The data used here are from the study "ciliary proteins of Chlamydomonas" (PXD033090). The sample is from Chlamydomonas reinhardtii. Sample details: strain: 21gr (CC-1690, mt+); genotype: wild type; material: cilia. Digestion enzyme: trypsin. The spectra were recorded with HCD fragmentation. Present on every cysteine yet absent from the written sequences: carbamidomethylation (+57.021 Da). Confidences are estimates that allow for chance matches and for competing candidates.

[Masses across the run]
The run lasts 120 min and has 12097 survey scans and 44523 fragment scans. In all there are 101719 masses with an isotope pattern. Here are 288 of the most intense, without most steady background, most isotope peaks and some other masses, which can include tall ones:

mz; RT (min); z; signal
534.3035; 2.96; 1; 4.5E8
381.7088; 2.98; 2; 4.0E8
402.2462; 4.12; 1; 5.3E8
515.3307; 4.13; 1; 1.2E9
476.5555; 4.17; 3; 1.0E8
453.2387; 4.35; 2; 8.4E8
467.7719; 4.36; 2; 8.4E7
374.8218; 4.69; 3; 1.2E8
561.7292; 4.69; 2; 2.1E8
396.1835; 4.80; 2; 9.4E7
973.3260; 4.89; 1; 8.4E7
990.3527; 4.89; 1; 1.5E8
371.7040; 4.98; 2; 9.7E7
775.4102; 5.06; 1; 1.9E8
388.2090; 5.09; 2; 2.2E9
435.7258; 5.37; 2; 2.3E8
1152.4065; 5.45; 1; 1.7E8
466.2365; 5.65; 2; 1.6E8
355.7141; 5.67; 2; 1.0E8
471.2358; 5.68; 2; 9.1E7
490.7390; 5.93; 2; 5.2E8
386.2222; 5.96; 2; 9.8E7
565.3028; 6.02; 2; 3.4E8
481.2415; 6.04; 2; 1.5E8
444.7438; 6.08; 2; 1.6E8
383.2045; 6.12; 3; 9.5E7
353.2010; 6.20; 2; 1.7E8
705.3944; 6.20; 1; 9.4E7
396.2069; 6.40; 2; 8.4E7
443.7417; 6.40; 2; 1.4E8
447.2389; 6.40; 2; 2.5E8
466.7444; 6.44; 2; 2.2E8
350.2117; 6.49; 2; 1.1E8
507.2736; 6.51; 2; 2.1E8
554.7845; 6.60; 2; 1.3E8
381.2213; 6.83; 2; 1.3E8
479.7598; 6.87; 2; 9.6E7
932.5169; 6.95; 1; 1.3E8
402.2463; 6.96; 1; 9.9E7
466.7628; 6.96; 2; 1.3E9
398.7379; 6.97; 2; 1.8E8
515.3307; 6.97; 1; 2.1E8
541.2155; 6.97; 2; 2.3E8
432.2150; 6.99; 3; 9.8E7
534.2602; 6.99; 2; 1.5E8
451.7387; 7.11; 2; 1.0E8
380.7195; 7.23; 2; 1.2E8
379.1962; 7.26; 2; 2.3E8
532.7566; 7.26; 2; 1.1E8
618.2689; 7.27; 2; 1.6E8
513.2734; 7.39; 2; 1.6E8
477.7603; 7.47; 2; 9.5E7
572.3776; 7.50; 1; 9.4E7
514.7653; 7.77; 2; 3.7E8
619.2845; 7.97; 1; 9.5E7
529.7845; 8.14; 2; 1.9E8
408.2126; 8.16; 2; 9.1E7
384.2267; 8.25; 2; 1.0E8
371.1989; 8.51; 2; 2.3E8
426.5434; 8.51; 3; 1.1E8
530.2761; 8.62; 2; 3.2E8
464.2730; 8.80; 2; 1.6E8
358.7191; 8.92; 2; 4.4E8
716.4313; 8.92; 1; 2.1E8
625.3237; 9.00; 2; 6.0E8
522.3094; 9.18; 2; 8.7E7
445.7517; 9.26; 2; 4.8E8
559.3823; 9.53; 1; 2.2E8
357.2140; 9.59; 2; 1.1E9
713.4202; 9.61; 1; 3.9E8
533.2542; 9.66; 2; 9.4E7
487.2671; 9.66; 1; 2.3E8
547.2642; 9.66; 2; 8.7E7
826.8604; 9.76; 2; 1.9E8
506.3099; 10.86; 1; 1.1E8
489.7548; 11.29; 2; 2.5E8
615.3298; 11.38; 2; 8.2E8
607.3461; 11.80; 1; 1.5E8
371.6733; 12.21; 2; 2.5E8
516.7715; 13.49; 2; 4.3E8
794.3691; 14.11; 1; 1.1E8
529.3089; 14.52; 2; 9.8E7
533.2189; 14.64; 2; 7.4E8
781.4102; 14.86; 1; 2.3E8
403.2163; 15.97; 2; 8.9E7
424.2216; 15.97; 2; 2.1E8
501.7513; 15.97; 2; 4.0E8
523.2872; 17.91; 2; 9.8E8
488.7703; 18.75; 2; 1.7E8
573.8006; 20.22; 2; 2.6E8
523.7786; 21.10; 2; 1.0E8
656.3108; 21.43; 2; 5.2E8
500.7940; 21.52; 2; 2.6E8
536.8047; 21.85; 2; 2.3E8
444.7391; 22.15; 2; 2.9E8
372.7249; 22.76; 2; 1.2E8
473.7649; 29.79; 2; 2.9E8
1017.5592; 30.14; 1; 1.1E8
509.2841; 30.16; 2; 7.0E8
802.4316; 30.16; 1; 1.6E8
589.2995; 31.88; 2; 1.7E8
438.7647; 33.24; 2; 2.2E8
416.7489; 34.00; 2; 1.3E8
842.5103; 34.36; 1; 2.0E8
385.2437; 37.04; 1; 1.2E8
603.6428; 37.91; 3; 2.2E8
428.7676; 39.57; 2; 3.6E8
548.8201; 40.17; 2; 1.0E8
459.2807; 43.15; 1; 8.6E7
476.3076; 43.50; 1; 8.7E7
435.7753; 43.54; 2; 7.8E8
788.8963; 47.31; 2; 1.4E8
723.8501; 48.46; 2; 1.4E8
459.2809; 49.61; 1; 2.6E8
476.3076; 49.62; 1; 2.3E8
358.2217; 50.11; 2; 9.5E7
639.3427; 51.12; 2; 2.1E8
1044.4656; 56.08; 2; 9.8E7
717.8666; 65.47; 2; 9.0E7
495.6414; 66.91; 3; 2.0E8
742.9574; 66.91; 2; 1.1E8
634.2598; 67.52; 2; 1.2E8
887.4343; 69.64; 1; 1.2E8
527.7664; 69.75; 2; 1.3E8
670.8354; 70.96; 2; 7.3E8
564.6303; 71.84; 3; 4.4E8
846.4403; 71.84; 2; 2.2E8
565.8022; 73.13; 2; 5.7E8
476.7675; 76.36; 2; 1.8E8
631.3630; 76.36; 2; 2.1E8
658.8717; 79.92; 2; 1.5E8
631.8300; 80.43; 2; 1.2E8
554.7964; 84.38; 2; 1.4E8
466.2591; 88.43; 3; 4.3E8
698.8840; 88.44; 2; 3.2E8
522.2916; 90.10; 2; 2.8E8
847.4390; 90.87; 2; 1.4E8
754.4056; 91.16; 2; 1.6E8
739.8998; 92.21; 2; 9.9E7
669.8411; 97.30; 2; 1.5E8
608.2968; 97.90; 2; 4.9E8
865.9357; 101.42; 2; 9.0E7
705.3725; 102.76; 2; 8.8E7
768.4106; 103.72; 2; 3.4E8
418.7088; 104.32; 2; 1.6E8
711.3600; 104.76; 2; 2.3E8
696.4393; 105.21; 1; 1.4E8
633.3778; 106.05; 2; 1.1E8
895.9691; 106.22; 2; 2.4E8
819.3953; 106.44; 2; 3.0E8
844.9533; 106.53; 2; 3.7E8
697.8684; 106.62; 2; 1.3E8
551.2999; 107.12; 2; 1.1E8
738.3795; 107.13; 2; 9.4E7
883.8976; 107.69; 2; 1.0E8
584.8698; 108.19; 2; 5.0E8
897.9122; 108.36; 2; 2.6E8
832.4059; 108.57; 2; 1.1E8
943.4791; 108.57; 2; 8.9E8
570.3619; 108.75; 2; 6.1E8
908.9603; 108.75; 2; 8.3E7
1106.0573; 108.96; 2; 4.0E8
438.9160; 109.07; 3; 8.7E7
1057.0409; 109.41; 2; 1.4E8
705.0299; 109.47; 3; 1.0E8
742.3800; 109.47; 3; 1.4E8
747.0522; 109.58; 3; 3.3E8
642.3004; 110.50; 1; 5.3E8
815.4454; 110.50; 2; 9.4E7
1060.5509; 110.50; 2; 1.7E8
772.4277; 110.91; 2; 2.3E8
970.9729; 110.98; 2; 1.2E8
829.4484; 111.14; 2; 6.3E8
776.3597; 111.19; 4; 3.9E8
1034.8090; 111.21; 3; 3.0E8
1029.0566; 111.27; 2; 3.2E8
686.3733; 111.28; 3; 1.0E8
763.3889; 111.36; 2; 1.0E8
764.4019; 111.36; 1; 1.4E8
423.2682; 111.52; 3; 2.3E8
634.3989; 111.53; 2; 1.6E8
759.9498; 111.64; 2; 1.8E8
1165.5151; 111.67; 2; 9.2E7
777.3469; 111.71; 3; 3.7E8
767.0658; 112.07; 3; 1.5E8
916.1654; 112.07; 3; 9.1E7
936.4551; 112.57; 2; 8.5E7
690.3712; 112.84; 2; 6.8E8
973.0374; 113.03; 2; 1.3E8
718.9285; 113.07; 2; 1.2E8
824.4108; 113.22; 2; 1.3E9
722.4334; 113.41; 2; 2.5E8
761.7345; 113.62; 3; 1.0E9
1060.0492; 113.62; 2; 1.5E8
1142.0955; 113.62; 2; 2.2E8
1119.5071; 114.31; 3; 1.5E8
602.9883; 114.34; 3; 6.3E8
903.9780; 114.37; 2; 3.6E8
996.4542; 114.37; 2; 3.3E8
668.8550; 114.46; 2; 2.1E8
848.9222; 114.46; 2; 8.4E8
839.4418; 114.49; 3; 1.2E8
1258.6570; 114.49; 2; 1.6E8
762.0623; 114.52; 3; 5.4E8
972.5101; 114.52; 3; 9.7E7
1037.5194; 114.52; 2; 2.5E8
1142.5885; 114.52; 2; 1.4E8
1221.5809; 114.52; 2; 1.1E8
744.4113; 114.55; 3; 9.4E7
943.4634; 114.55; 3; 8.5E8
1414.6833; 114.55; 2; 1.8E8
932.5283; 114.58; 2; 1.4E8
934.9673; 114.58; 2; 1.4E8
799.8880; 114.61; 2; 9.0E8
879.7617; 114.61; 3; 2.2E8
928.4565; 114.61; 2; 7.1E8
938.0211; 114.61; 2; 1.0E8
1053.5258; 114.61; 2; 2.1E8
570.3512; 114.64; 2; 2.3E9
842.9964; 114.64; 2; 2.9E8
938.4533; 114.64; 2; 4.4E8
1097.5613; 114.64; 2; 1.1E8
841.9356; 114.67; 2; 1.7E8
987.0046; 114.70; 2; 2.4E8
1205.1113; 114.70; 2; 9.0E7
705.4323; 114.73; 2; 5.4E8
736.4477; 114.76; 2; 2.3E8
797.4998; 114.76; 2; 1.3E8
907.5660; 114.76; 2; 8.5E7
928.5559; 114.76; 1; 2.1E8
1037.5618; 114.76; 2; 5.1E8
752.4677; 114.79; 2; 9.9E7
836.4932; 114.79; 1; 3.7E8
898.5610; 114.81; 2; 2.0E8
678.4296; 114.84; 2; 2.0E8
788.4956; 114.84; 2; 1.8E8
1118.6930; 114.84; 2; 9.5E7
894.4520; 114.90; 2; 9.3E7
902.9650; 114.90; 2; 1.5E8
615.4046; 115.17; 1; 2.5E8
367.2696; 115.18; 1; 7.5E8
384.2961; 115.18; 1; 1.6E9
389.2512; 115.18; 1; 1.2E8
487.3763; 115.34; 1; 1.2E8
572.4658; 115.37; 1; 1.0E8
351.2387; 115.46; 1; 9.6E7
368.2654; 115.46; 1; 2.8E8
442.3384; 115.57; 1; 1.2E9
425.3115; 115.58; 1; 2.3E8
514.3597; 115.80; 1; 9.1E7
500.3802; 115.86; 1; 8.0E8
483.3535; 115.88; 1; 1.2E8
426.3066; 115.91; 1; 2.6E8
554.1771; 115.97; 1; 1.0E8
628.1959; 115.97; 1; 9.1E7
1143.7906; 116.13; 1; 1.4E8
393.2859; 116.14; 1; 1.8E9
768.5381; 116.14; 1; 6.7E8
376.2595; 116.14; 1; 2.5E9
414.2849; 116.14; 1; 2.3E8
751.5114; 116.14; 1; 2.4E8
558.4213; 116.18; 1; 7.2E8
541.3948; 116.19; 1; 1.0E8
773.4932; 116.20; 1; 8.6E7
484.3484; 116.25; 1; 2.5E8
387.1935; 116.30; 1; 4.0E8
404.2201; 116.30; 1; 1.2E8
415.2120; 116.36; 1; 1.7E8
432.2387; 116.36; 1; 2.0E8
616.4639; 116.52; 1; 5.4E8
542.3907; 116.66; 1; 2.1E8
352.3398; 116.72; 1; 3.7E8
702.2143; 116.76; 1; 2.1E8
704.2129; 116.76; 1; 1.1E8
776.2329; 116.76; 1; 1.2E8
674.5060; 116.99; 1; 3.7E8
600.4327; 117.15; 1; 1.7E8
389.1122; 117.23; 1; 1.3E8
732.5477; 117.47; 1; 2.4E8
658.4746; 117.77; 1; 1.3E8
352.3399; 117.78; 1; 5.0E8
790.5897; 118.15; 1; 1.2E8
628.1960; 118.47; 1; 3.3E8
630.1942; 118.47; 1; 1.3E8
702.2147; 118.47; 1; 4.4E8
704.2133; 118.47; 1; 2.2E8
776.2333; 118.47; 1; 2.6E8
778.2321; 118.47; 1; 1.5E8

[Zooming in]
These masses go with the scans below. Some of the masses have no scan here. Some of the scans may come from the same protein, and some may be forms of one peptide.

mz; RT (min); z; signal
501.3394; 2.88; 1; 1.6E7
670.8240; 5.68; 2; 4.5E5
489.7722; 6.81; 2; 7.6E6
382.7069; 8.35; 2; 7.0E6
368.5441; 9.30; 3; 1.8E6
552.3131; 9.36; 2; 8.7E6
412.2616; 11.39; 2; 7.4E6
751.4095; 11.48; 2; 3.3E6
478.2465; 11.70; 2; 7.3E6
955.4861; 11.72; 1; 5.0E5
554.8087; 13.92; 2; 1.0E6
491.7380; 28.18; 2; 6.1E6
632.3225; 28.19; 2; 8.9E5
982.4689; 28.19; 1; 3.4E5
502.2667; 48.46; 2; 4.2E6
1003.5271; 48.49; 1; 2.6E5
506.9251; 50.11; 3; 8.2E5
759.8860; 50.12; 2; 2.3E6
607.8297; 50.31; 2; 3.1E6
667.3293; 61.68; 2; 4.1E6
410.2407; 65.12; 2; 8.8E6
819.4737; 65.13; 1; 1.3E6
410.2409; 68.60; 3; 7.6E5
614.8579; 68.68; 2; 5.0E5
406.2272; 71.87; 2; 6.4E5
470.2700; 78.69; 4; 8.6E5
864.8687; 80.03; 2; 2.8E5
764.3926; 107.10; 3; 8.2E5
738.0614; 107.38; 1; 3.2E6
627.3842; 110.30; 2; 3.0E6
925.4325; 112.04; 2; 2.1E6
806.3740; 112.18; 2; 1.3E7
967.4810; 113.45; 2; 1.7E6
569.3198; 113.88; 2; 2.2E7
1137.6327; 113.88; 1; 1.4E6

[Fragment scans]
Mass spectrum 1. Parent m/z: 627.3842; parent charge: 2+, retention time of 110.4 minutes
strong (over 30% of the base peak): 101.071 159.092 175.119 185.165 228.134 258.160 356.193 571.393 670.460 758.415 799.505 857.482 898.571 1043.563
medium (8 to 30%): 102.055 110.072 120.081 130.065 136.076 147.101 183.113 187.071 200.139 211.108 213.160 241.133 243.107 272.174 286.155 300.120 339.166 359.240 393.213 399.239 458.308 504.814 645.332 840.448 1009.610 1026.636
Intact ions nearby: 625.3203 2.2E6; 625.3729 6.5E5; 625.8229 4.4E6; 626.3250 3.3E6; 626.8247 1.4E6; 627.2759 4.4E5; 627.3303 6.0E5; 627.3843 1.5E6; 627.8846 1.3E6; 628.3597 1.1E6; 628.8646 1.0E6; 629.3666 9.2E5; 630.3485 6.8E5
Matches:
  LNQVEVIVALR | 0.99
Protein: Cilia- and flagella-associated protein 44 (CFAP44, A8J1V4)
Marked peaks: {"y(1)": 175.119, "y(3)": 359.240, "y(4)": 458.308, "y(5)": 571.393, "y(6)": 670.460, "y(7)": 799.505, "y(8)": 898.571, "y(9)": 1026.636, "b(2)": 228.134, "b(3)": 356.193, "y(9)-NH3": 1009.610, "y(9)-H2O^2": 504.814, "b(2)-NH3": 211.108, "b(3)-NH3": 339.166, "a(2)": 200.139, "imm(Q)": 101.071, "imm(E)": 102.055}
Apparently also in the isolation window: VLWVINEVQR, 2+, precursor 628.36. Ions: b(2) 213.160, b(3) 399.239, y(5) 645.332, y(6) 758.415, y(7) 857.482, y(8) 1043.563

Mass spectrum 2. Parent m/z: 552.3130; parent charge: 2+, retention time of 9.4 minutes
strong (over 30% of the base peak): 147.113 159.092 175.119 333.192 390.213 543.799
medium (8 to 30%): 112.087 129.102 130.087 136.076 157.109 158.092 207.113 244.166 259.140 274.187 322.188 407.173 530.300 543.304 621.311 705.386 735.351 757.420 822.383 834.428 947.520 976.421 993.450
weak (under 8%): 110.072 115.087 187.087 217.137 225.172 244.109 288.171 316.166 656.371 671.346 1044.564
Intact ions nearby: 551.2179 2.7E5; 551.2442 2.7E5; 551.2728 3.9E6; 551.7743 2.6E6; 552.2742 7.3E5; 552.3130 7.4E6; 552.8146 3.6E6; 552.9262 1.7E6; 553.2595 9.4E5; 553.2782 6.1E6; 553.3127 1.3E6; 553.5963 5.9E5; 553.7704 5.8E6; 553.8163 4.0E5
Matches:
  RLESGLTATR | 0.99
Protein: Cilia- and flagella-associated protein 44 (CFAP44, A8J1V4)
Marked peaks: {"y(1)": 175.119, "y(7)": 705.386, "y(8)": 834.428, "y(9)": 947.520, "b(6)": 656.371, "b(7)": 757.420, "y(1)-H2O": 157.109, "y(1)-NH3": 158.092, "y(2)-NH3": 259.140, "parent-H2O^2": 543.304, "parent-NH3^2": 543.799, "imm(R-NH3)": 112.087}

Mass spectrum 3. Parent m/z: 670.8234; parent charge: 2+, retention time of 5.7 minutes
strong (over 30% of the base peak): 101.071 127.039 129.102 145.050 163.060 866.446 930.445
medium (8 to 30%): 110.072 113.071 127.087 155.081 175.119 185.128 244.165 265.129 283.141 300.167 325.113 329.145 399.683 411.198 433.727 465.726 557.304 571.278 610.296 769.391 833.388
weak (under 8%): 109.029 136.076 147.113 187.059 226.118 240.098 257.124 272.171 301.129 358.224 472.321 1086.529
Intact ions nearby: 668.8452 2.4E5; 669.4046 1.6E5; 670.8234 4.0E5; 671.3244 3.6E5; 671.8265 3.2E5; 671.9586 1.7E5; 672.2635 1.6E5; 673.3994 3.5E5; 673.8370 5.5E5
Matches:
  GPQQPPASM[Oxidation]QQR | 0.90
Protein: Uncharacterized protein (CHLRE_03g201200v5, A0A2K3DZF1)
Marked peaks: {"y(1)": 175.119, "y(7)": 833.388, "y(8)": 930.445, "y(8)^2": 465.726, "b(2)": 155.081, "b(3)": 283.141, "b(4)": 411.198, "y(7)-CH4SO": 769.391, "y(8)-CH4SO": 866.446, "y(8)-CH4SO^2": 433.727, "b(3)-H2O": 265.129, "a(2)": 127.087, "imm(Q)": 101.071}

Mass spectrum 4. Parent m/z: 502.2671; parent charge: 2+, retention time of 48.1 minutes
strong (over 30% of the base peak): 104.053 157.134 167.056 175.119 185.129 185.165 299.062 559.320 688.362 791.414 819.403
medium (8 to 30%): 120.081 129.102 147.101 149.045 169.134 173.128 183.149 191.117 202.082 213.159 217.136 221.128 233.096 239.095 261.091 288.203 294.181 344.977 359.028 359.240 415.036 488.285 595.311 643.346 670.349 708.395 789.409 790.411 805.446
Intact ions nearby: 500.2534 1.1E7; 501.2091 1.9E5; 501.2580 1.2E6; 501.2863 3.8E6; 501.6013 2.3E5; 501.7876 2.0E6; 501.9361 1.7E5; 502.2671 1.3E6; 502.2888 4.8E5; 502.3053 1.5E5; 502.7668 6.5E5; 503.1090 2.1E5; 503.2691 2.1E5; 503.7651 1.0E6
Matches:
  ALMEAEALR | 0.99
Protein: Cilia- and flagella-associated protein 44 (CFAP44, A8J1V4)
Marked peaks: {"y(1)": 175.119, "y(2)": 288.203, "y(3)": 359.240, "y(4)": 488.285, "y(5)": 559.320, "y(6)": 688.362, "y(7)": 819.403, "b(2)": 185.129, "y(6)-H2O": 670.349, "a(2)": 157.134, "int. ME-CO": 233.096, "int. ME": 261.091, "imm(M)": 104.053}

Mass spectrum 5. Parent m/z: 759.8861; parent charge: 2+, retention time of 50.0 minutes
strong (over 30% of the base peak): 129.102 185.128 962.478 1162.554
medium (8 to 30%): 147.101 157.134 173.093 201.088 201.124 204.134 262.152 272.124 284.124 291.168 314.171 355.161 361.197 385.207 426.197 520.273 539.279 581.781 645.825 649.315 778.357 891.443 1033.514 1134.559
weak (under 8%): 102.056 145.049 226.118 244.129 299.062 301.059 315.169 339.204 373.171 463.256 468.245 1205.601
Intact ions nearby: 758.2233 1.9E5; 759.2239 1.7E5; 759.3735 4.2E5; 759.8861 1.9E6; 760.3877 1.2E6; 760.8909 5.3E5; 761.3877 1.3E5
Matches:
  LAEATAALEEGTASGK | 0.99
Protein: Cilia- and flagella-associated protein 44 (CFAP44, A8J1V4)
Marked peaks: {"y(2)": 204.134, "y(3)": 291.168, "y(5)": 463.256, "y(6)": 520.273, "y(7)": 649.315, "y(8)": 778.357, "y(9)": 891.443, "y(10)": 962.478, "y(11)": 1033.514, "y(12)": 1134.559, "y(13)": 1205.601, "b(2)": 185.128, "b(3)": 314.171, "b(4)": 385.207, "y(1)-H2O": 129.102, "b(5)-H2O": 468.245, "b(6)-H2O": 539.279, "a(2)": 157.134, "int. AT": 173.093, "int. AE": 201.088, "int. ATA-H2O": 226.118, "int. ATA": 244.129, "int. AEA": 272.124, "int. ATAA": 315.169, "int. AEAT": 373.171, "imm(E)": 102.056}

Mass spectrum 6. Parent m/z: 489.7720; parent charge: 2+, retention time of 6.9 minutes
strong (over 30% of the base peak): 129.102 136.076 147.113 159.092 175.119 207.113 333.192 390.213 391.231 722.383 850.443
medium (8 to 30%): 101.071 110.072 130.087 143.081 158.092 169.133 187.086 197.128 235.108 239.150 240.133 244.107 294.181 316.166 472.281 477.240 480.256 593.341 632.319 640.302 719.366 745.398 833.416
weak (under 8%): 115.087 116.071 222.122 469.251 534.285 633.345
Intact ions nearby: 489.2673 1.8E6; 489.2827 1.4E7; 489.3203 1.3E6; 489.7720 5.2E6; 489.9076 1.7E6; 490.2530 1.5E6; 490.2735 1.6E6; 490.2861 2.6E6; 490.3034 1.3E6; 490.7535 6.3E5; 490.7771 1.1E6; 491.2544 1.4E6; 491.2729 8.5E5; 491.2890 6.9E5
Matches:
  KQELAYAR | 0.99
Protein: Cilia- and flagella-associated protein 44 (CFAP44, A8J1V4)
Marked peaks: {"y(1)": 175.119, "y(4)": 480.256, "y(5)": 593.341, "y(6)": 722.383, "y(7)": 850.443, "y(1)-NH3": 158.092, "y(7)-NH3": 833.416, "b(2)-H2O": 239.150, "b(2)-NH3": 240.133, "imm(Q)": 101.071, "imm(Y)": 136.076}

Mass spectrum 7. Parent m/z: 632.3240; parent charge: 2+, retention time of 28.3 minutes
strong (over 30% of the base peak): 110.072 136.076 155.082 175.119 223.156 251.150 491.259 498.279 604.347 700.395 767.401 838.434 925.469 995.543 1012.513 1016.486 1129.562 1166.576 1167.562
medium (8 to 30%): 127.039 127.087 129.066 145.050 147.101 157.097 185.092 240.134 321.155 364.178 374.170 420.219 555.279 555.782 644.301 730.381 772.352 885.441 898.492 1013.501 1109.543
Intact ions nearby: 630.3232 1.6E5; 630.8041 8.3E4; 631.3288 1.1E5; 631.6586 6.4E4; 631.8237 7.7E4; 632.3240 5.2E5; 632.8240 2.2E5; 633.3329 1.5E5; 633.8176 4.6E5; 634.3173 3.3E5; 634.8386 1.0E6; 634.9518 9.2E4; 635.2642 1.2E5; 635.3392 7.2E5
Matches:
  PGPSSAYLAGSTR | 0.99
Protein: Uncharacterized protein (CHLRE_03g201200v5, A0A2K3DZF1)
Marked peaks: {"y(1)": 175.119, "y(4)": 420.219, "y(5)": 491.259, "y(6)": 604.347, "y(7)": 767.401, "y(8)": 838.434, "y(9)": 925.469, "y(10)": 1012.513, "y(11)": 1109.543, "y(11)^2": 555.279, "y(12)": 1166.576, "b(2)": 155.082, "b(4)-H2O": 321.155, "a(2)": 127.087, "int. AG": 129.066, "int. PS-CO": 157.097, "int. PS": 185.092, "imm(Y)": 136.076, "y(11)^2 M+1": 555.782}

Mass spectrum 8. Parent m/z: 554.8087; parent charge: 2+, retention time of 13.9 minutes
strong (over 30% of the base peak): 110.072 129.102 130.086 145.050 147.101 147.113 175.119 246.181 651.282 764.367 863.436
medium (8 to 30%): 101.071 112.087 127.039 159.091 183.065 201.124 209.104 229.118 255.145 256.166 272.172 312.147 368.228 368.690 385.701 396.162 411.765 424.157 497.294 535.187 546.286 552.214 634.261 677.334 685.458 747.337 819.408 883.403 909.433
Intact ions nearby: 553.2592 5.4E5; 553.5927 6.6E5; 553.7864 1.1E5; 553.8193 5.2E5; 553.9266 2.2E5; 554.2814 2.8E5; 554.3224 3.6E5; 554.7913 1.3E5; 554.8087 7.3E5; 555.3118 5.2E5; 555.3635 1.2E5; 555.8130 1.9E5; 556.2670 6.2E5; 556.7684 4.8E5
Matches:
  DGNHQVLVVK | 0.99
Protein: Nudix hydrolase domain-containing protein (CHLRE_16g658075v5, A0A2K3CTD0)
Marked peaks: {"y(1)": 147.113, "y(2)": 246.181, "y(6)": 685.458, "y(7)^2": 411.765, "y(9)^2": 497.294, "b(4)": 424.157, "b(5)": 552.214, "b(6)": 651.282, "b(7)": 764.367, "b(8)": 863.436, "y(1)-H2O": 129.102, "y(1)-NH3": 130.086, "b(5)-NH3": 535.187, "b(6)-NH3": 634.261, "b(7)-NH3": 747.337, "a(4)": 396.162, "imm(Q)": 101.071, "imm(H)": 110.072}

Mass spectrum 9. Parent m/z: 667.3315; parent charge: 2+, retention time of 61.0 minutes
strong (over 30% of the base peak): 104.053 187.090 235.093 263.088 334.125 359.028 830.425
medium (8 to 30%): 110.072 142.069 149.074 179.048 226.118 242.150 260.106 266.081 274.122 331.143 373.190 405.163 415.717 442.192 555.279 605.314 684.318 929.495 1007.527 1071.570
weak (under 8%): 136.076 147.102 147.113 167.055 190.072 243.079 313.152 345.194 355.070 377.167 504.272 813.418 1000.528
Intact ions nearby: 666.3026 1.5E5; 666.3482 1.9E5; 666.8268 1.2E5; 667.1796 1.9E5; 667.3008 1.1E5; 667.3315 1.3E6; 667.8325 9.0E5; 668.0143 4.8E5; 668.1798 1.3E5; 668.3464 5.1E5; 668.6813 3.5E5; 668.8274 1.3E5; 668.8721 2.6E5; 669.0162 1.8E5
Matches:
  MMAAVPQSELEK | 0.99
Protein: Cilia- and flagella-associated protein 44 (CFAP44, A8J1V4)
Marked peaks: {"y(1)": 147.113, "y(5)": 605.314, "y(7)": 830.425, "y(7)^2": 415.717, "y(8)": 929.495, "y(9)": 1000.528, "y(10)": 1071.570, "b(2)": 263.088, "b(3)": 334.125, "b(4)": 405.163, "a(2)": 235.093, "a(4)": 377.167, "int. PQ": 226.118, "int. AAV": 242.150, "int. MAA": 274.122, "int. PQS": 313.152, "int. MAAV": 373.190, "int. PQSE": 442.192, "int. PQSEL": 555.279, "int. PQSELE": 684.318, "imm(M)": 104.053}

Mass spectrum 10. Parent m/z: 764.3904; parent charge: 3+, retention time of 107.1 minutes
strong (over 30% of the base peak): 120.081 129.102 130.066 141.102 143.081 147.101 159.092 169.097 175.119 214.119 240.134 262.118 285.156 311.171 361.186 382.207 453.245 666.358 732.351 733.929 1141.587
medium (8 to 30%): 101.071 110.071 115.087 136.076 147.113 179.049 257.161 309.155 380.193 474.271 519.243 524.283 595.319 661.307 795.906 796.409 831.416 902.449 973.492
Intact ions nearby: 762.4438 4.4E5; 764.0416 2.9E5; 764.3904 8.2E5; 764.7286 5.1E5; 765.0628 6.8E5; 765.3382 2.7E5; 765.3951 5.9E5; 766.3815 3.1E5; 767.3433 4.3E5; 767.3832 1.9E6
Matches:
  AAAAPAAAAPAASASPAAAVAAAAADDK | 0.99
Protein: Protein kinase domain-containing protein (CHLRE_10g457700v5, A0A2K3DBM5)
Marked peaks: {"y(1)": 147.113, "y(5)": 519.243, "y(7)": 661.307, "y(8)": 732.351, "y(9)": 831.416, "y(10)": 902.449, "y(11)": 973.492, "y(13)": 1141.587, "b(2)": 143.081, "b(3)": 214.119, "b(4)": 285.156, "b(5)": 382.207, "b(6)": 453.245, "b(7)": 524.283, "b(8)": 595.319, "b(9)": 666.358, "y(1)-H2O": 129.102, "a(2)": 115.087, "a(4)": 257.161, "int. AAP": 240.134, "int. AAAP": 311.171}

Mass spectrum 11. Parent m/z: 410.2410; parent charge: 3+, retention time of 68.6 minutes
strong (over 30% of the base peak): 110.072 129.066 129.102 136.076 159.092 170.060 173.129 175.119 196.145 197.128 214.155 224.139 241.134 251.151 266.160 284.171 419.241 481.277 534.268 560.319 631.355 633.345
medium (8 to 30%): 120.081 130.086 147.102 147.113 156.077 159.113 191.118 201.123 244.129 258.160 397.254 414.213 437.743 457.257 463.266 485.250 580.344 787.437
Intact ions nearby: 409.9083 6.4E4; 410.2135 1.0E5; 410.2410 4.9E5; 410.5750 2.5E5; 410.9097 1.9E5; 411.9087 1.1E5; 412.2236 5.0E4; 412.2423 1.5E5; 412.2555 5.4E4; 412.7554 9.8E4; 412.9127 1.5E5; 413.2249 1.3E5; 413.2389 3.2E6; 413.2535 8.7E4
Matches:
  QILSGVAYLHK | 0.99
Protein: Protein kinase domain-containing protein (CHLRE_10g457700v5, A0A2K3DBM5)
Marked peaks: {"y(1)": 147.113, "y(2)": 284.171, "y(3)": 397.254, "y(4)": 560.319, "y(5)": 631.355, "y(7)": 787.437, "y(8)^2": 437.743, "y(1)-H2O": 129.102, "y(1)-NH3": 130.086, "y(2)-H2O": 266.160, "b(2)-H2O": 224.139, "b(5)-H2O": 481.277, "b(6)-H2O": 580.344, "a(2)": 214.155, "int. LS-CO": 173.129, "int. LS": 201.123, "int. SGV": 244.129, "int. LH": 251.151, "int. YLH": 414.213, "int. AYLH": 485.250, "imm(H)": 110.072, "imm(Y)": 136.076}

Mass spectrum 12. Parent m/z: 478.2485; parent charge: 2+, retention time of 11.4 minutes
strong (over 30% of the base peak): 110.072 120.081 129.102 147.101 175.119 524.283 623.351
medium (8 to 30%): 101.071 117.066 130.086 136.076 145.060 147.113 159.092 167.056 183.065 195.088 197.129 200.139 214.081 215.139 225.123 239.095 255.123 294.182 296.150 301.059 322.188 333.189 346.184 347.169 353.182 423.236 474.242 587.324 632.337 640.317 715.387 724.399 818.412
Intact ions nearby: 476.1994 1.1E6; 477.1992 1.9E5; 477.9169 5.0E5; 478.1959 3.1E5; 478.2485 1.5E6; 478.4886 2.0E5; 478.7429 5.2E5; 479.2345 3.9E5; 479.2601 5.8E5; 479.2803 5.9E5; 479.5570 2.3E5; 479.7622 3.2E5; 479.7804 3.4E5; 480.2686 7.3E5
Matches:
  GSSTVTTFR | 0.99
Protein: Cilia- and flagella-associated protein 44 (CFAP44, A8J1V4)
Marked peaks: {"y(1)": 175.119, "y(2)": 322.188, "y(3)": 423.236, "y(4)": 524.283, "y(5)": 623.351, "y(6)": 724.399, "b(2)": 145.060, "b(3)-H2O": 214.081, "a(2)": 117.066, "imm(F)": 120.081}

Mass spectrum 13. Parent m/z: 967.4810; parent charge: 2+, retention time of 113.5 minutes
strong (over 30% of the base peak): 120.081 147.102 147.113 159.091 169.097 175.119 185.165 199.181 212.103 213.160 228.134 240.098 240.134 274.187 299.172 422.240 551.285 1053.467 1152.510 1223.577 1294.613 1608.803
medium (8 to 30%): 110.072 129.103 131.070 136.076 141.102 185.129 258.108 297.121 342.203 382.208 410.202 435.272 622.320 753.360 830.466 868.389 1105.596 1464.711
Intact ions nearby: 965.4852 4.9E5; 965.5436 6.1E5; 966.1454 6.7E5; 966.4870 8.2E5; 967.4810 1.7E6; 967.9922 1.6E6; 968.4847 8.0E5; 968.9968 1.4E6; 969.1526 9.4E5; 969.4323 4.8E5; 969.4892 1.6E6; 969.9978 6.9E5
Matches:
  LVEQGLAAVNADMAEFQK | 0.90
Protein: Cilia- and flagella-associated protein 44 (CFAP44, A8J1V4)
Marked peaks: {"y(1)": 147.113, "y(3)": 422.240, "y(4)": 551.285, "y(5)": 622.320, "y(6)": 753.360, "y(7)": 868.389, "y(9)": 1053.467, "y(11)": 1223.577, "y(12)": 1294.613, "y(14)": 1464.711, "b(2)": 213.160, "b(3)": 342.203, "y(1)-H2O": 129.103, "a(2)": 185.165, "int. LA": 185.129, "int. EQ-H2O": 240.098, "int. EQ": 258.108, "int. QGL": 299.172, "imm(F)": 120.081}

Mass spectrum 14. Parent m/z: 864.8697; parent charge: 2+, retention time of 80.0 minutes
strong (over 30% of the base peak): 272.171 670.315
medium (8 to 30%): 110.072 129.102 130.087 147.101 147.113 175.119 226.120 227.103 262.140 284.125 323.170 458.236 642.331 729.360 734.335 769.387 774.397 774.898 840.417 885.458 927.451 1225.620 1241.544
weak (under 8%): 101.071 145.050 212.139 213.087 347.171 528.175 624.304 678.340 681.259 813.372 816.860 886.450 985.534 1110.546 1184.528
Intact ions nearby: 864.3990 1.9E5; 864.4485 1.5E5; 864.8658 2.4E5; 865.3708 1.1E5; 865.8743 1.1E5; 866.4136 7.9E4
Matches:
  CTPEGPCSAVPDGEPR | 0.99
Protein: Cilia- and flagella-associated protein 44 (CHLRE_09g386736v5, A0A2K3DCF8)
Marked peaks: {"y(1)": 175.119, "y(2)": 272.171, "y(4)": 458.236, "y(6)": 670.315, "y(7)": 769.387, "y(8)": 840.417, "y(9)": 927.451, "y(11)": 1184.528, "y(12)": 1241.544, "y(14)^2": 734.335, "int. PD": 213.087, "int. PE": 227.103, "int. PEG": 284.125}

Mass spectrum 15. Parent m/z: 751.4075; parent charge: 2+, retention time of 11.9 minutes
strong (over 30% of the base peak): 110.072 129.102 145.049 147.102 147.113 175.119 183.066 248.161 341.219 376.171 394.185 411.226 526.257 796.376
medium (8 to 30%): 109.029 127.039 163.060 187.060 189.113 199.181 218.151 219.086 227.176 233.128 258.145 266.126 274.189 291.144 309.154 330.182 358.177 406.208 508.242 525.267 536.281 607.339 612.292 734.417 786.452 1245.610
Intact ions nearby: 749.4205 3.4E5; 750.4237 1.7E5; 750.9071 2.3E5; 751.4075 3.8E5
Matches: not identified

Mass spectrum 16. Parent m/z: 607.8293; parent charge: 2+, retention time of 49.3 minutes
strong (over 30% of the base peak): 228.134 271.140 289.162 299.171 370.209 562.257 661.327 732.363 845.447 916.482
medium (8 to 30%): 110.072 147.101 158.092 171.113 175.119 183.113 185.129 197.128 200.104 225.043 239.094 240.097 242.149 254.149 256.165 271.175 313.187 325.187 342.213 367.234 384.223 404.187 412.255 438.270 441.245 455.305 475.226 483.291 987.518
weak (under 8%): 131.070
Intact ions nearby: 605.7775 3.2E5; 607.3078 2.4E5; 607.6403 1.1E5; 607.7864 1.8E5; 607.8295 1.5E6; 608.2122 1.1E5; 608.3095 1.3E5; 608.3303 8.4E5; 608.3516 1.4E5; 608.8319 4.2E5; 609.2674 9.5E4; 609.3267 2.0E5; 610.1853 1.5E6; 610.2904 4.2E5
Matches:
  GAVAALAVSADGGR | 0.99
Protein: Cilia- and flagella-associated protein 44 (CFAP44, A8J1V4)
Marked peaks: {"y(1)": 175.119, "y(3)": 289.162, "y(4)": 404.187, "y(5)": 475.226, "y(6)": 562.257, "y(7)": 661.327, "y(8)": 732.363, "y(9)": 845.447, "y(10)": 916.482, "y(11)": 987.518, "b(3)": 228.134, "b(4)": 299.171, "b(5)": 370.209, "b(6)": 483.291, "y(1)-NH3": 158.092, "a(4)": 271.175, "a(5)": 342.213, "int. AV": 171.113, "int. AL": 185.129, "int. AVA": 242.149, "int. AAL": 256.165, "int. AVAA": 313.187}

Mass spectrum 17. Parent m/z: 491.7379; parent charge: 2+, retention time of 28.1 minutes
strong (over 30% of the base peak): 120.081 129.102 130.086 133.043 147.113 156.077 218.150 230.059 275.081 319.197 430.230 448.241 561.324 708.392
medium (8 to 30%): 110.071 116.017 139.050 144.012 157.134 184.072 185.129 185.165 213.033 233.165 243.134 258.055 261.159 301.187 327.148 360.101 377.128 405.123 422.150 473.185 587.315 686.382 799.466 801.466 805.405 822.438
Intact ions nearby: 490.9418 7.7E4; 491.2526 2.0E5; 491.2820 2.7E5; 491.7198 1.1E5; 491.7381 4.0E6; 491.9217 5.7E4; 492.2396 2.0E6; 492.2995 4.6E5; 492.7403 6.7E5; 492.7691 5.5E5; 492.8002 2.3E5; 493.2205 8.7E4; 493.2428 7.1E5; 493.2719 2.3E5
Matches:
  CNFLETAK | 0.99
Protein: Dynein 16 kDa light chain, flagellar outer arm (Q39592)
Marked peaks: {"y(1)": 147.113, "y(2)": 218.150, "y(3)": 319.197, "y(4)": 448.241, "y(5)": 561.324, "y(6)": 708.392, "y(7)": 822.438, "b(2)": 275.081, "b(3)": 422.150, "y(1)-H2O": 129.102, "y(1)-NH3": 130.086, "y(3)-H2O": 301.187, "y(4)-H2O": 430.230, "y(7)-NH3": 805.405, "b(2)-NH3": 258.055, "b(3)-NH3": 405.123, "a(1)": 133.043, "int. FL-CO": 233.165, "int. LE": 243.134, "int. FL": 261.159, "imm(F)": 120.081}

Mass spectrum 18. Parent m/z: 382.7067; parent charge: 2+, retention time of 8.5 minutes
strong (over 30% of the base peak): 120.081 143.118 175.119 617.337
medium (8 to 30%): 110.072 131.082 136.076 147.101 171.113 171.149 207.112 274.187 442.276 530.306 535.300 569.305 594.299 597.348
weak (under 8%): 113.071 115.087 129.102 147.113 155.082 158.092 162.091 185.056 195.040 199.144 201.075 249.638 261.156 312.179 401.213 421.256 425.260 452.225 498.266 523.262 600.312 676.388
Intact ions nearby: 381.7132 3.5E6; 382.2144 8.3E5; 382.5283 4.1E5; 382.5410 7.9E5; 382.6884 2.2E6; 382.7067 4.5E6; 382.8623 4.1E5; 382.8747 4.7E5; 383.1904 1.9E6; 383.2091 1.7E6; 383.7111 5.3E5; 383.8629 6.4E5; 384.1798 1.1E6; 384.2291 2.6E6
Matches:
  GLAAYNR | 0.70
Protein: Cilia- and flagella-associated protein 44 (CFAP44, A8J1V4), if the peptide is right
Marked peaks: {"y(1)": 175.119, "y(3)": 452.225, "y(4)": 523.262, "y(5)": 594.299, "b(2)": 171.113, "y(1)-NH3": 158.092, "a(2)": 143.118, "imm(Y)": 136.076}

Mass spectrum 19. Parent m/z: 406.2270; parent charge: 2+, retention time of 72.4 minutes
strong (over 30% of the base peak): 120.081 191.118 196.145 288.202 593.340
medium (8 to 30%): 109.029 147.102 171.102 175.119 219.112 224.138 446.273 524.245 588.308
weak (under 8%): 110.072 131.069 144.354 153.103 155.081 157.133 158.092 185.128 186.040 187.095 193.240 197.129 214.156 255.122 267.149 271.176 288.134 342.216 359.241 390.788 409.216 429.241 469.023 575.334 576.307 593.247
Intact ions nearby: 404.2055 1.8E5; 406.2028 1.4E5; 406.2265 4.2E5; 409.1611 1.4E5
Matches:
  AFFSALR | 0.99
Protein: Uncharacterized protein (CHLRE_03g201200v5, A0A2K3DZF1)
Marked peaks: {"y(1)": 175.119, "y(2)": 288.202, "y(3)": 359.241, "y(4)": 446.273, "y(5)": 593.340, "b(2)": 219.112, "b(5)": 524.245, "y(1)-NH3": 158.092, "y(2)-NH3": 271.176, "y(3)-NH3": 342.216, "y(4)-NH3": 429.241, "y(5)-H2O": 575.334, "y(5)-NH3": 576.307, "a(2)": 191.118, "int. AL-CO": 157.133, "int. AL": 185.128, "imm(F)": 120.081}

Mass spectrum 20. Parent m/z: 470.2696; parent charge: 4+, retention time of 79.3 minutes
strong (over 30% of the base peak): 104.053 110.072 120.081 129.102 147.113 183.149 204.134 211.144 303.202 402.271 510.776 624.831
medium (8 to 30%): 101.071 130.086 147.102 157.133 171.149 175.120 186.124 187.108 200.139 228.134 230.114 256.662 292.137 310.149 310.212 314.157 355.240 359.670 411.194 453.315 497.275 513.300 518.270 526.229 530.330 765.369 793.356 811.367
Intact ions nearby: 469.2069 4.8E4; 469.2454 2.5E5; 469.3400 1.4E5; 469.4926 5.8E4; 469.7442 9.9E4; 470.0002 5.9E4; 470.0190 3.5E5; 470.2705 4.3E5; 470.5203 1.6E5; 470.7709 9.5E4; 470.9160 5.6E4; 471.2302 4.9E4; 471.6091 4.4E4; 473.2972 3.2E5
Matches: unassigned

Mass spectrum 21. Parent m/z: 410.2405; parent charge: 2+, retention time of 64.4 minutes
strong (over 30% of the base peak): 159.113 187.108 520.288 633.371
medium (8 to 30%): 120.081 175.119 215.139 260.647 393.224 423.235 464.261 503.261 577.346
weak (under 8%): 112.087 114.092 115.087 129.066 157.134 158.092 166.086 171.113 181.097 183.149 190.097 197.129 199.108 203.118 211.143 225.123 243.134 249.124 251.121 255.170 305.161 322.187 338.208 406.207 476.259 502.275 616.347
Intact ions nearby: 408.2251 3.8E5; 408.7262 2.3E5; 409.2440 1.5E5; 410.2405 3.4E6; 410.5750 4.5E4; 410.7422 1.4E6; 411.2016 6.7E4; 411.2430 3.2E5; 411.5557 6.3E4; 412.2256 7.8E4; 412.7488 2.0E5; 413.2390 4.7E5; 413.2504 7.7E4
Matches:
  SVLPTFR | 0.99
Protein: Dynein 16 kDa light chain, flagellar outer arm (Q39592)
Marked peaks: {"y(1)": 175.119, "y(2)": 322.187, "y(3)": 423.235, "y(4)": 520.288, "y(4)^2": 260.647, "y(5)": 633.371, "b(2)": 187.108, "y(1)-NH3": 158.092, "y(2)-NH3": 305.161, "y(3)-NH3": 406.207, "y(4)-H2O": 502.275, "y(4)-NH3": 503.261, "y(5)-NH3": 616.347, "a(2)": 159.113, "int. PT-CO": 171.113, "int. PT-H2O": 181.097, "int. LP-CO": 183.149, "int. PT": 199.108, "int. LP": 211.143, "int. TF": 249.124, "imm(R-NH3)": 112.087, "imm(F)": 120.081}

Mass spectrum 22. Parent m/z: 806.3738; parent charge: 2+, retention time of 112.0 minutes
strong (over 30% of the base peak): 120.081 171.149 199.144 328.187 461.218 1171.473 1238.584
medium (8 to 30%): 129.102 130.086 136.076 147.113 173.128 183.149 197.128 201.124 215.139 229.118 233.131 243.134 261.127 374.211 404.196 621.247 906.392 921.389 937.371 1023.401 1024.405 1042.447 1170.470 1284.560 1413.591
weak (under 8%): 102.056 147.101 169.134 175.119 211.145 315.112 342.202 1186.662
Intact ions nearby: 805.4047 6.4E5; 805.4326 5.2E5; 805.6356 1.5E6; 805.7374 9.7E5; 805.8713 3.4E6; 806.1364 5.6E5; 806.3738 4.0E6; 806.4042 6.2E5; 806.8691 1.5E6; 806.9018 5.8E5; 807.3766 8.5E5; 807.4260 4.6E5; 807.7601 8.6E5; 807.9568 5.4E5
Matches:
  VVEIFSEWCGPCK at M+1 | 0.99
Protein: Dynein 16 kDa light chain, flagellar outer arm (Q39592)
Marked peaks: {"y(1)": 147.113, "y(3)": 404.196, "y(4)": 461.218, "y(5)": 621.247, "y(8)": 1023.401, "y(9)": 1170.470, "b(2)": 199.144, "b(3)": 328.187, "y(1)-H2O": 129.102, "y(1)-NH3": 130.086, "a(2)": 171.149, "int. VE-CO": 201.124, "int. EI-CO": 215.139, "int. VE": 229.118, "int. EI": 243.134, "int. CGP": 315.112, "int. VEI": 342.202, "imm(E)": 102.056, "imm(F)": 120.081, "y(8) M+1": 1024.405, "y(9) M+1": 1171.473}

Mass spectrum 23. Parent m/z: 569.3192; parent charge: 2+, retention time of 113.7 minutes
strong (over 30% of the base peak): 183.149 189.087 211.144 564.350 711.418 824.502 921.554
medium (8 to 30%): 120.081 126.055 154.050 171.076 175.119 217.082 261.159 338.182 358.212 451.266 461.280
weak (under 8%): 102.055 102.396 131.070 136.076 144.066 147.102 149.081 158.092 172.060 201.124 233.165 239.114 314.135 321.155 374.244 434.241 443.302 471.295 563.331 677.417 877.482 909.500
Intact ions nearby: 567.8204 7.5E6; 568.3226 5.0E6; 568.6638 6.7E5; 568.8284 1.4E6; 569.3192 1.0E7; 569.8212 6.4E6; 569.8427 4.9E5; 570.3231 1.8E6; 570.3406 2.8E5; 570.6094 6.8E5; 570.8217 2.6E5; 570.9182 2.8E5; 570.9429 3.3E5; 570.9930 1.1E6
Matches:
  SEPLFLLYR | 0.99
Protein: Dynein 16 kDa light chain, flagellar outer arm (Q39592)
Marked peaks: {"y(1)": 175.119, "y(2)": 338.182, "y(3)": 451.266, "y(4)": 564.350, "y(5)": 711.418, "y(6)": 824.502, "y(7)": 921.554, "y(7)^2": 461.280, "b(2)": 217.082, "b(3)": 314.135, "y(1)-NH3": 158.092, "y(2)-NH3": 321.155, "y(3)-NH3": 434.241, "a(2)": 189.087, "int. PL-CO": 183.149, "int. PL": 211.144, "int. LF-CO": 233.165, "int. LF": 261.159, "int. PLF": 358.212, "int. LFL": 374.244, "int. PLFL": 471.295, "imm(E)": 102.055, "imm(F)": 120.081, "imm(Y)": 136.076}

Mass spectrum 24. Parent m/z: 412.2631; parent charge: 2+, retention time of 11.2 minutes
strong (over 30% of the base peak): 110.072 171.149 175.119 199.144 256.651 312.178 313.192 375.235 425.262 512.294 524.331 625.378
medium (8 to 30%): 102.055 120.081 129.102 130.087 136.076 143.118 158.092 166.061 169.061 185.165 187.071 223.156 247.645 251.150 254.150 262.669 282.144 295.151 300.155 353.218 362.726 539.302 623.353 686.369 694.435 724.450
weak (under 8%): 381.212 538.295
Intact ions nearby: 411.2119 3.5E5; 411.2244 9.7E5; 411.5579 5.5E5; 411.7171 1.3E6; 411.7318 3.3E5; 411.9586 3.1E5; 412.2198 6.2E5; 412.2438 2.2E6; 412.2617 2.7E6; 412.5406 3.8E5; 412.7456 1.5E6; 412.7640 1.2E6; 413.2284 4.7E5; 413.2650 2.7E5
Matches:
  VVLHSLR | 0.99
Protein: Cilia- and flagella-associated protein 44 (CFAP44, A8J1V4)
Marked peaks: {"y(1)": 175.119, "y(3)": 375.235, "y(4)": 512.294, "y(4)^2": 256.651, "y(5)": 625.378, "y(5)^2": 313.192, "y(6)": 724.450, "y(6)^2": 362.726, "b(2)": 199.144, "y(1)-NH3": 158.092, "y(4)-H2O^2": 247.645, "a(2)": 171.149, "int. LH-CO": 223.156, "int. LH": 251.150, "imm(H)": 110.072}
Apparently also in the isolation window: EGLVIHR, 2+, precursor 412.24. Ions: b(2) 187.071, b(3) 300.155, y(2) 312.178, y(3) 425.262, y(4) 524.331, y(6) 694.435

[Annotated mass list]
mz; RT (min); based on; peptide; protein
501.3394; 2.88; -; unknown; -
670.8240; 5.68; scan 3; GPQQPPASM[Oxidation]QQR; Uncharacterized protein (A0A2K3DZF1)
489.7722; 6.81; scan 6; KQELAYAR; CFAP44
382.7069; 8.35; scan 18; GLAAYNR (uncertain); CFAP44, if the peptide is right
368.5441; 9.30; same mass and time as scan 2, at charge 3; RLESGLTATR; CFAP44
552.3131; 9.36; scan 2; RLESGLTATR; CFAP44
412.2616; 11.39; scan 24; VVLHSLR; CFAP44
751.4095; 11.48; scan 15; unknown; -
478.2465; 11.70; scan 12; GSSTVTTFR; CFAP44
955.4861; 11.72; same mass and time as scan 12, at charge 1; GSSTVTTFR; CFAP44
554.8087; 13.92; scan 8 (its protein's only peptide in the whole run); DGNHQVLVVK; Nudix hydrolase domain-containing protein (A0A2K3CTD0) (rests on one peptide)
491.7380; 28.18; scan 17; CNFLETAK; Dynein 16 kDa light chain, flagellar outer arm (Q39592)
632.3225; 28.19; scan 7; PGPSSAYLAGSTR; Uncharacterized protein (A0A2K3DZF1)
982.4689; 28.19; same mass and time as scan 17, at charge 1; CNFLETAK; Dynein 16 kDa light chain, flagellar outer arm (Q39592)
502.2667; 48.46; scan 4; ALMEAEALR; CFAP44
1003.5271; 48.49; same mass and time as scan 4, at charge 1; ALMEAEALR; CFAP44
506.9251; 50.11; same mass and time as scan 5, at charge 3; LAEATAALEEGTASGK; CFAP44
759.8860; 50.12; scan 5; LAEATAALEEGTASGK; CFAP44
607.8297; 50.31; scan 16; GAVAALAVSADGGR; CFAP44
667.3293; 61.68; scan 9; MMAAVPQSELEK; CFAP44
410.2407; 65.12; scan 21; SVLPTFR; Dynein 16 kDa light chain, flagellar outer arm (Q39592)
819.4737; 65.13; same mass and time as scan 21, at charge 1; SVLPTFR; Dynein 16 kDa light chain, flagellar outer arm (Q39592)
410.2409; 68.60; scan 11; QILSGVAYLHK; Protein kinase domain-containing protein (A0A2K3DBM5)
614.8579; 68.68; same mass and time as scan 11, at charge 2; QILSGVAYLHK; Protein kinase domain-containing protein (A0A2K3DBM5)
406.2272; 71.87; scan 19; AFFSALR; Uncharacterized protein (A0A2K3DZF1)
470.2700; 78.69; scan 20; unknown; -
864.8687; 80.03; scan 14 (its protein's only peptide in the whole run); CTPEGPCSAVPDGEPR; Cilia- and flagella-associated protein 44 (A0A2K3DCF8) (rests on one peptide)
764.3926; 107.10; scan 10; AAAAPAAAAPAASASPAAAVAAAAADDK; Protein kinase domain-containing protein (A0A2K3DBM5)
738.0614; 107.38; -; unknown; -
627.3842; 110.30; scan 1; LNQVEVIVALR; CFAP44
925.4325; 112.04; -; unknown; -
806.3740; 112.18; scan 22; VVEIFSEWCGPCK at M+1; Dynein 16 kDa light chain, flagellar outer arm (Q39592)
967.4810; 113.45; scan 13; LVEQGLAAVNADMAEFQK; CFAP44
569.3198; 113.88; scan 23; SEPLFLLYR; Dynein 16 kDa light chain, flagellar outer arm (Q39592)
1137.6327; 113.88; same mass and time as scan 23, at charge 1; SEPLFLLYR; Dynein 16 kDa light chain, flagellar outer arm (Q39592)

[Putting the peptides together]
- Scans 1, 2, 4, 5, 6, 9, 12, 13, 16 and 24: 10 peptides of Cilia- and flagella-associated protein 44 (CFAP44, A8J1V4). These scans cover residues 457-470, 886-894, 930-945, 1008-1023, 1270-1281, 1514-1531, 1537-1547, 1658-1665 and 1704-1713 of its 1764 residues. Scan 18 may belong here too.
- Scans 3, 7 and 19: 3 peptides of Uncharacterized protein (CHLRE_03g201200v5, A0A2K3DZF1). These scans cover residues 93-99, 157-168 and 218-230 of its 596 residues.
- Scans 10 and 11: 2 peptides of Protein kinase domain-containing protein (CHLRE_10g457700v5, A0A2K3DBM5). These scans cover residues 132-142 and 333-360 of its 370 residues.
- Scans 17, 21, 22 and 23: 4 peptides of Dynein 16 kDa light chain, flagellar outer arm (Q39592). These scans cover residues 29-48, 70-77 and 83-91 of its 156 residues.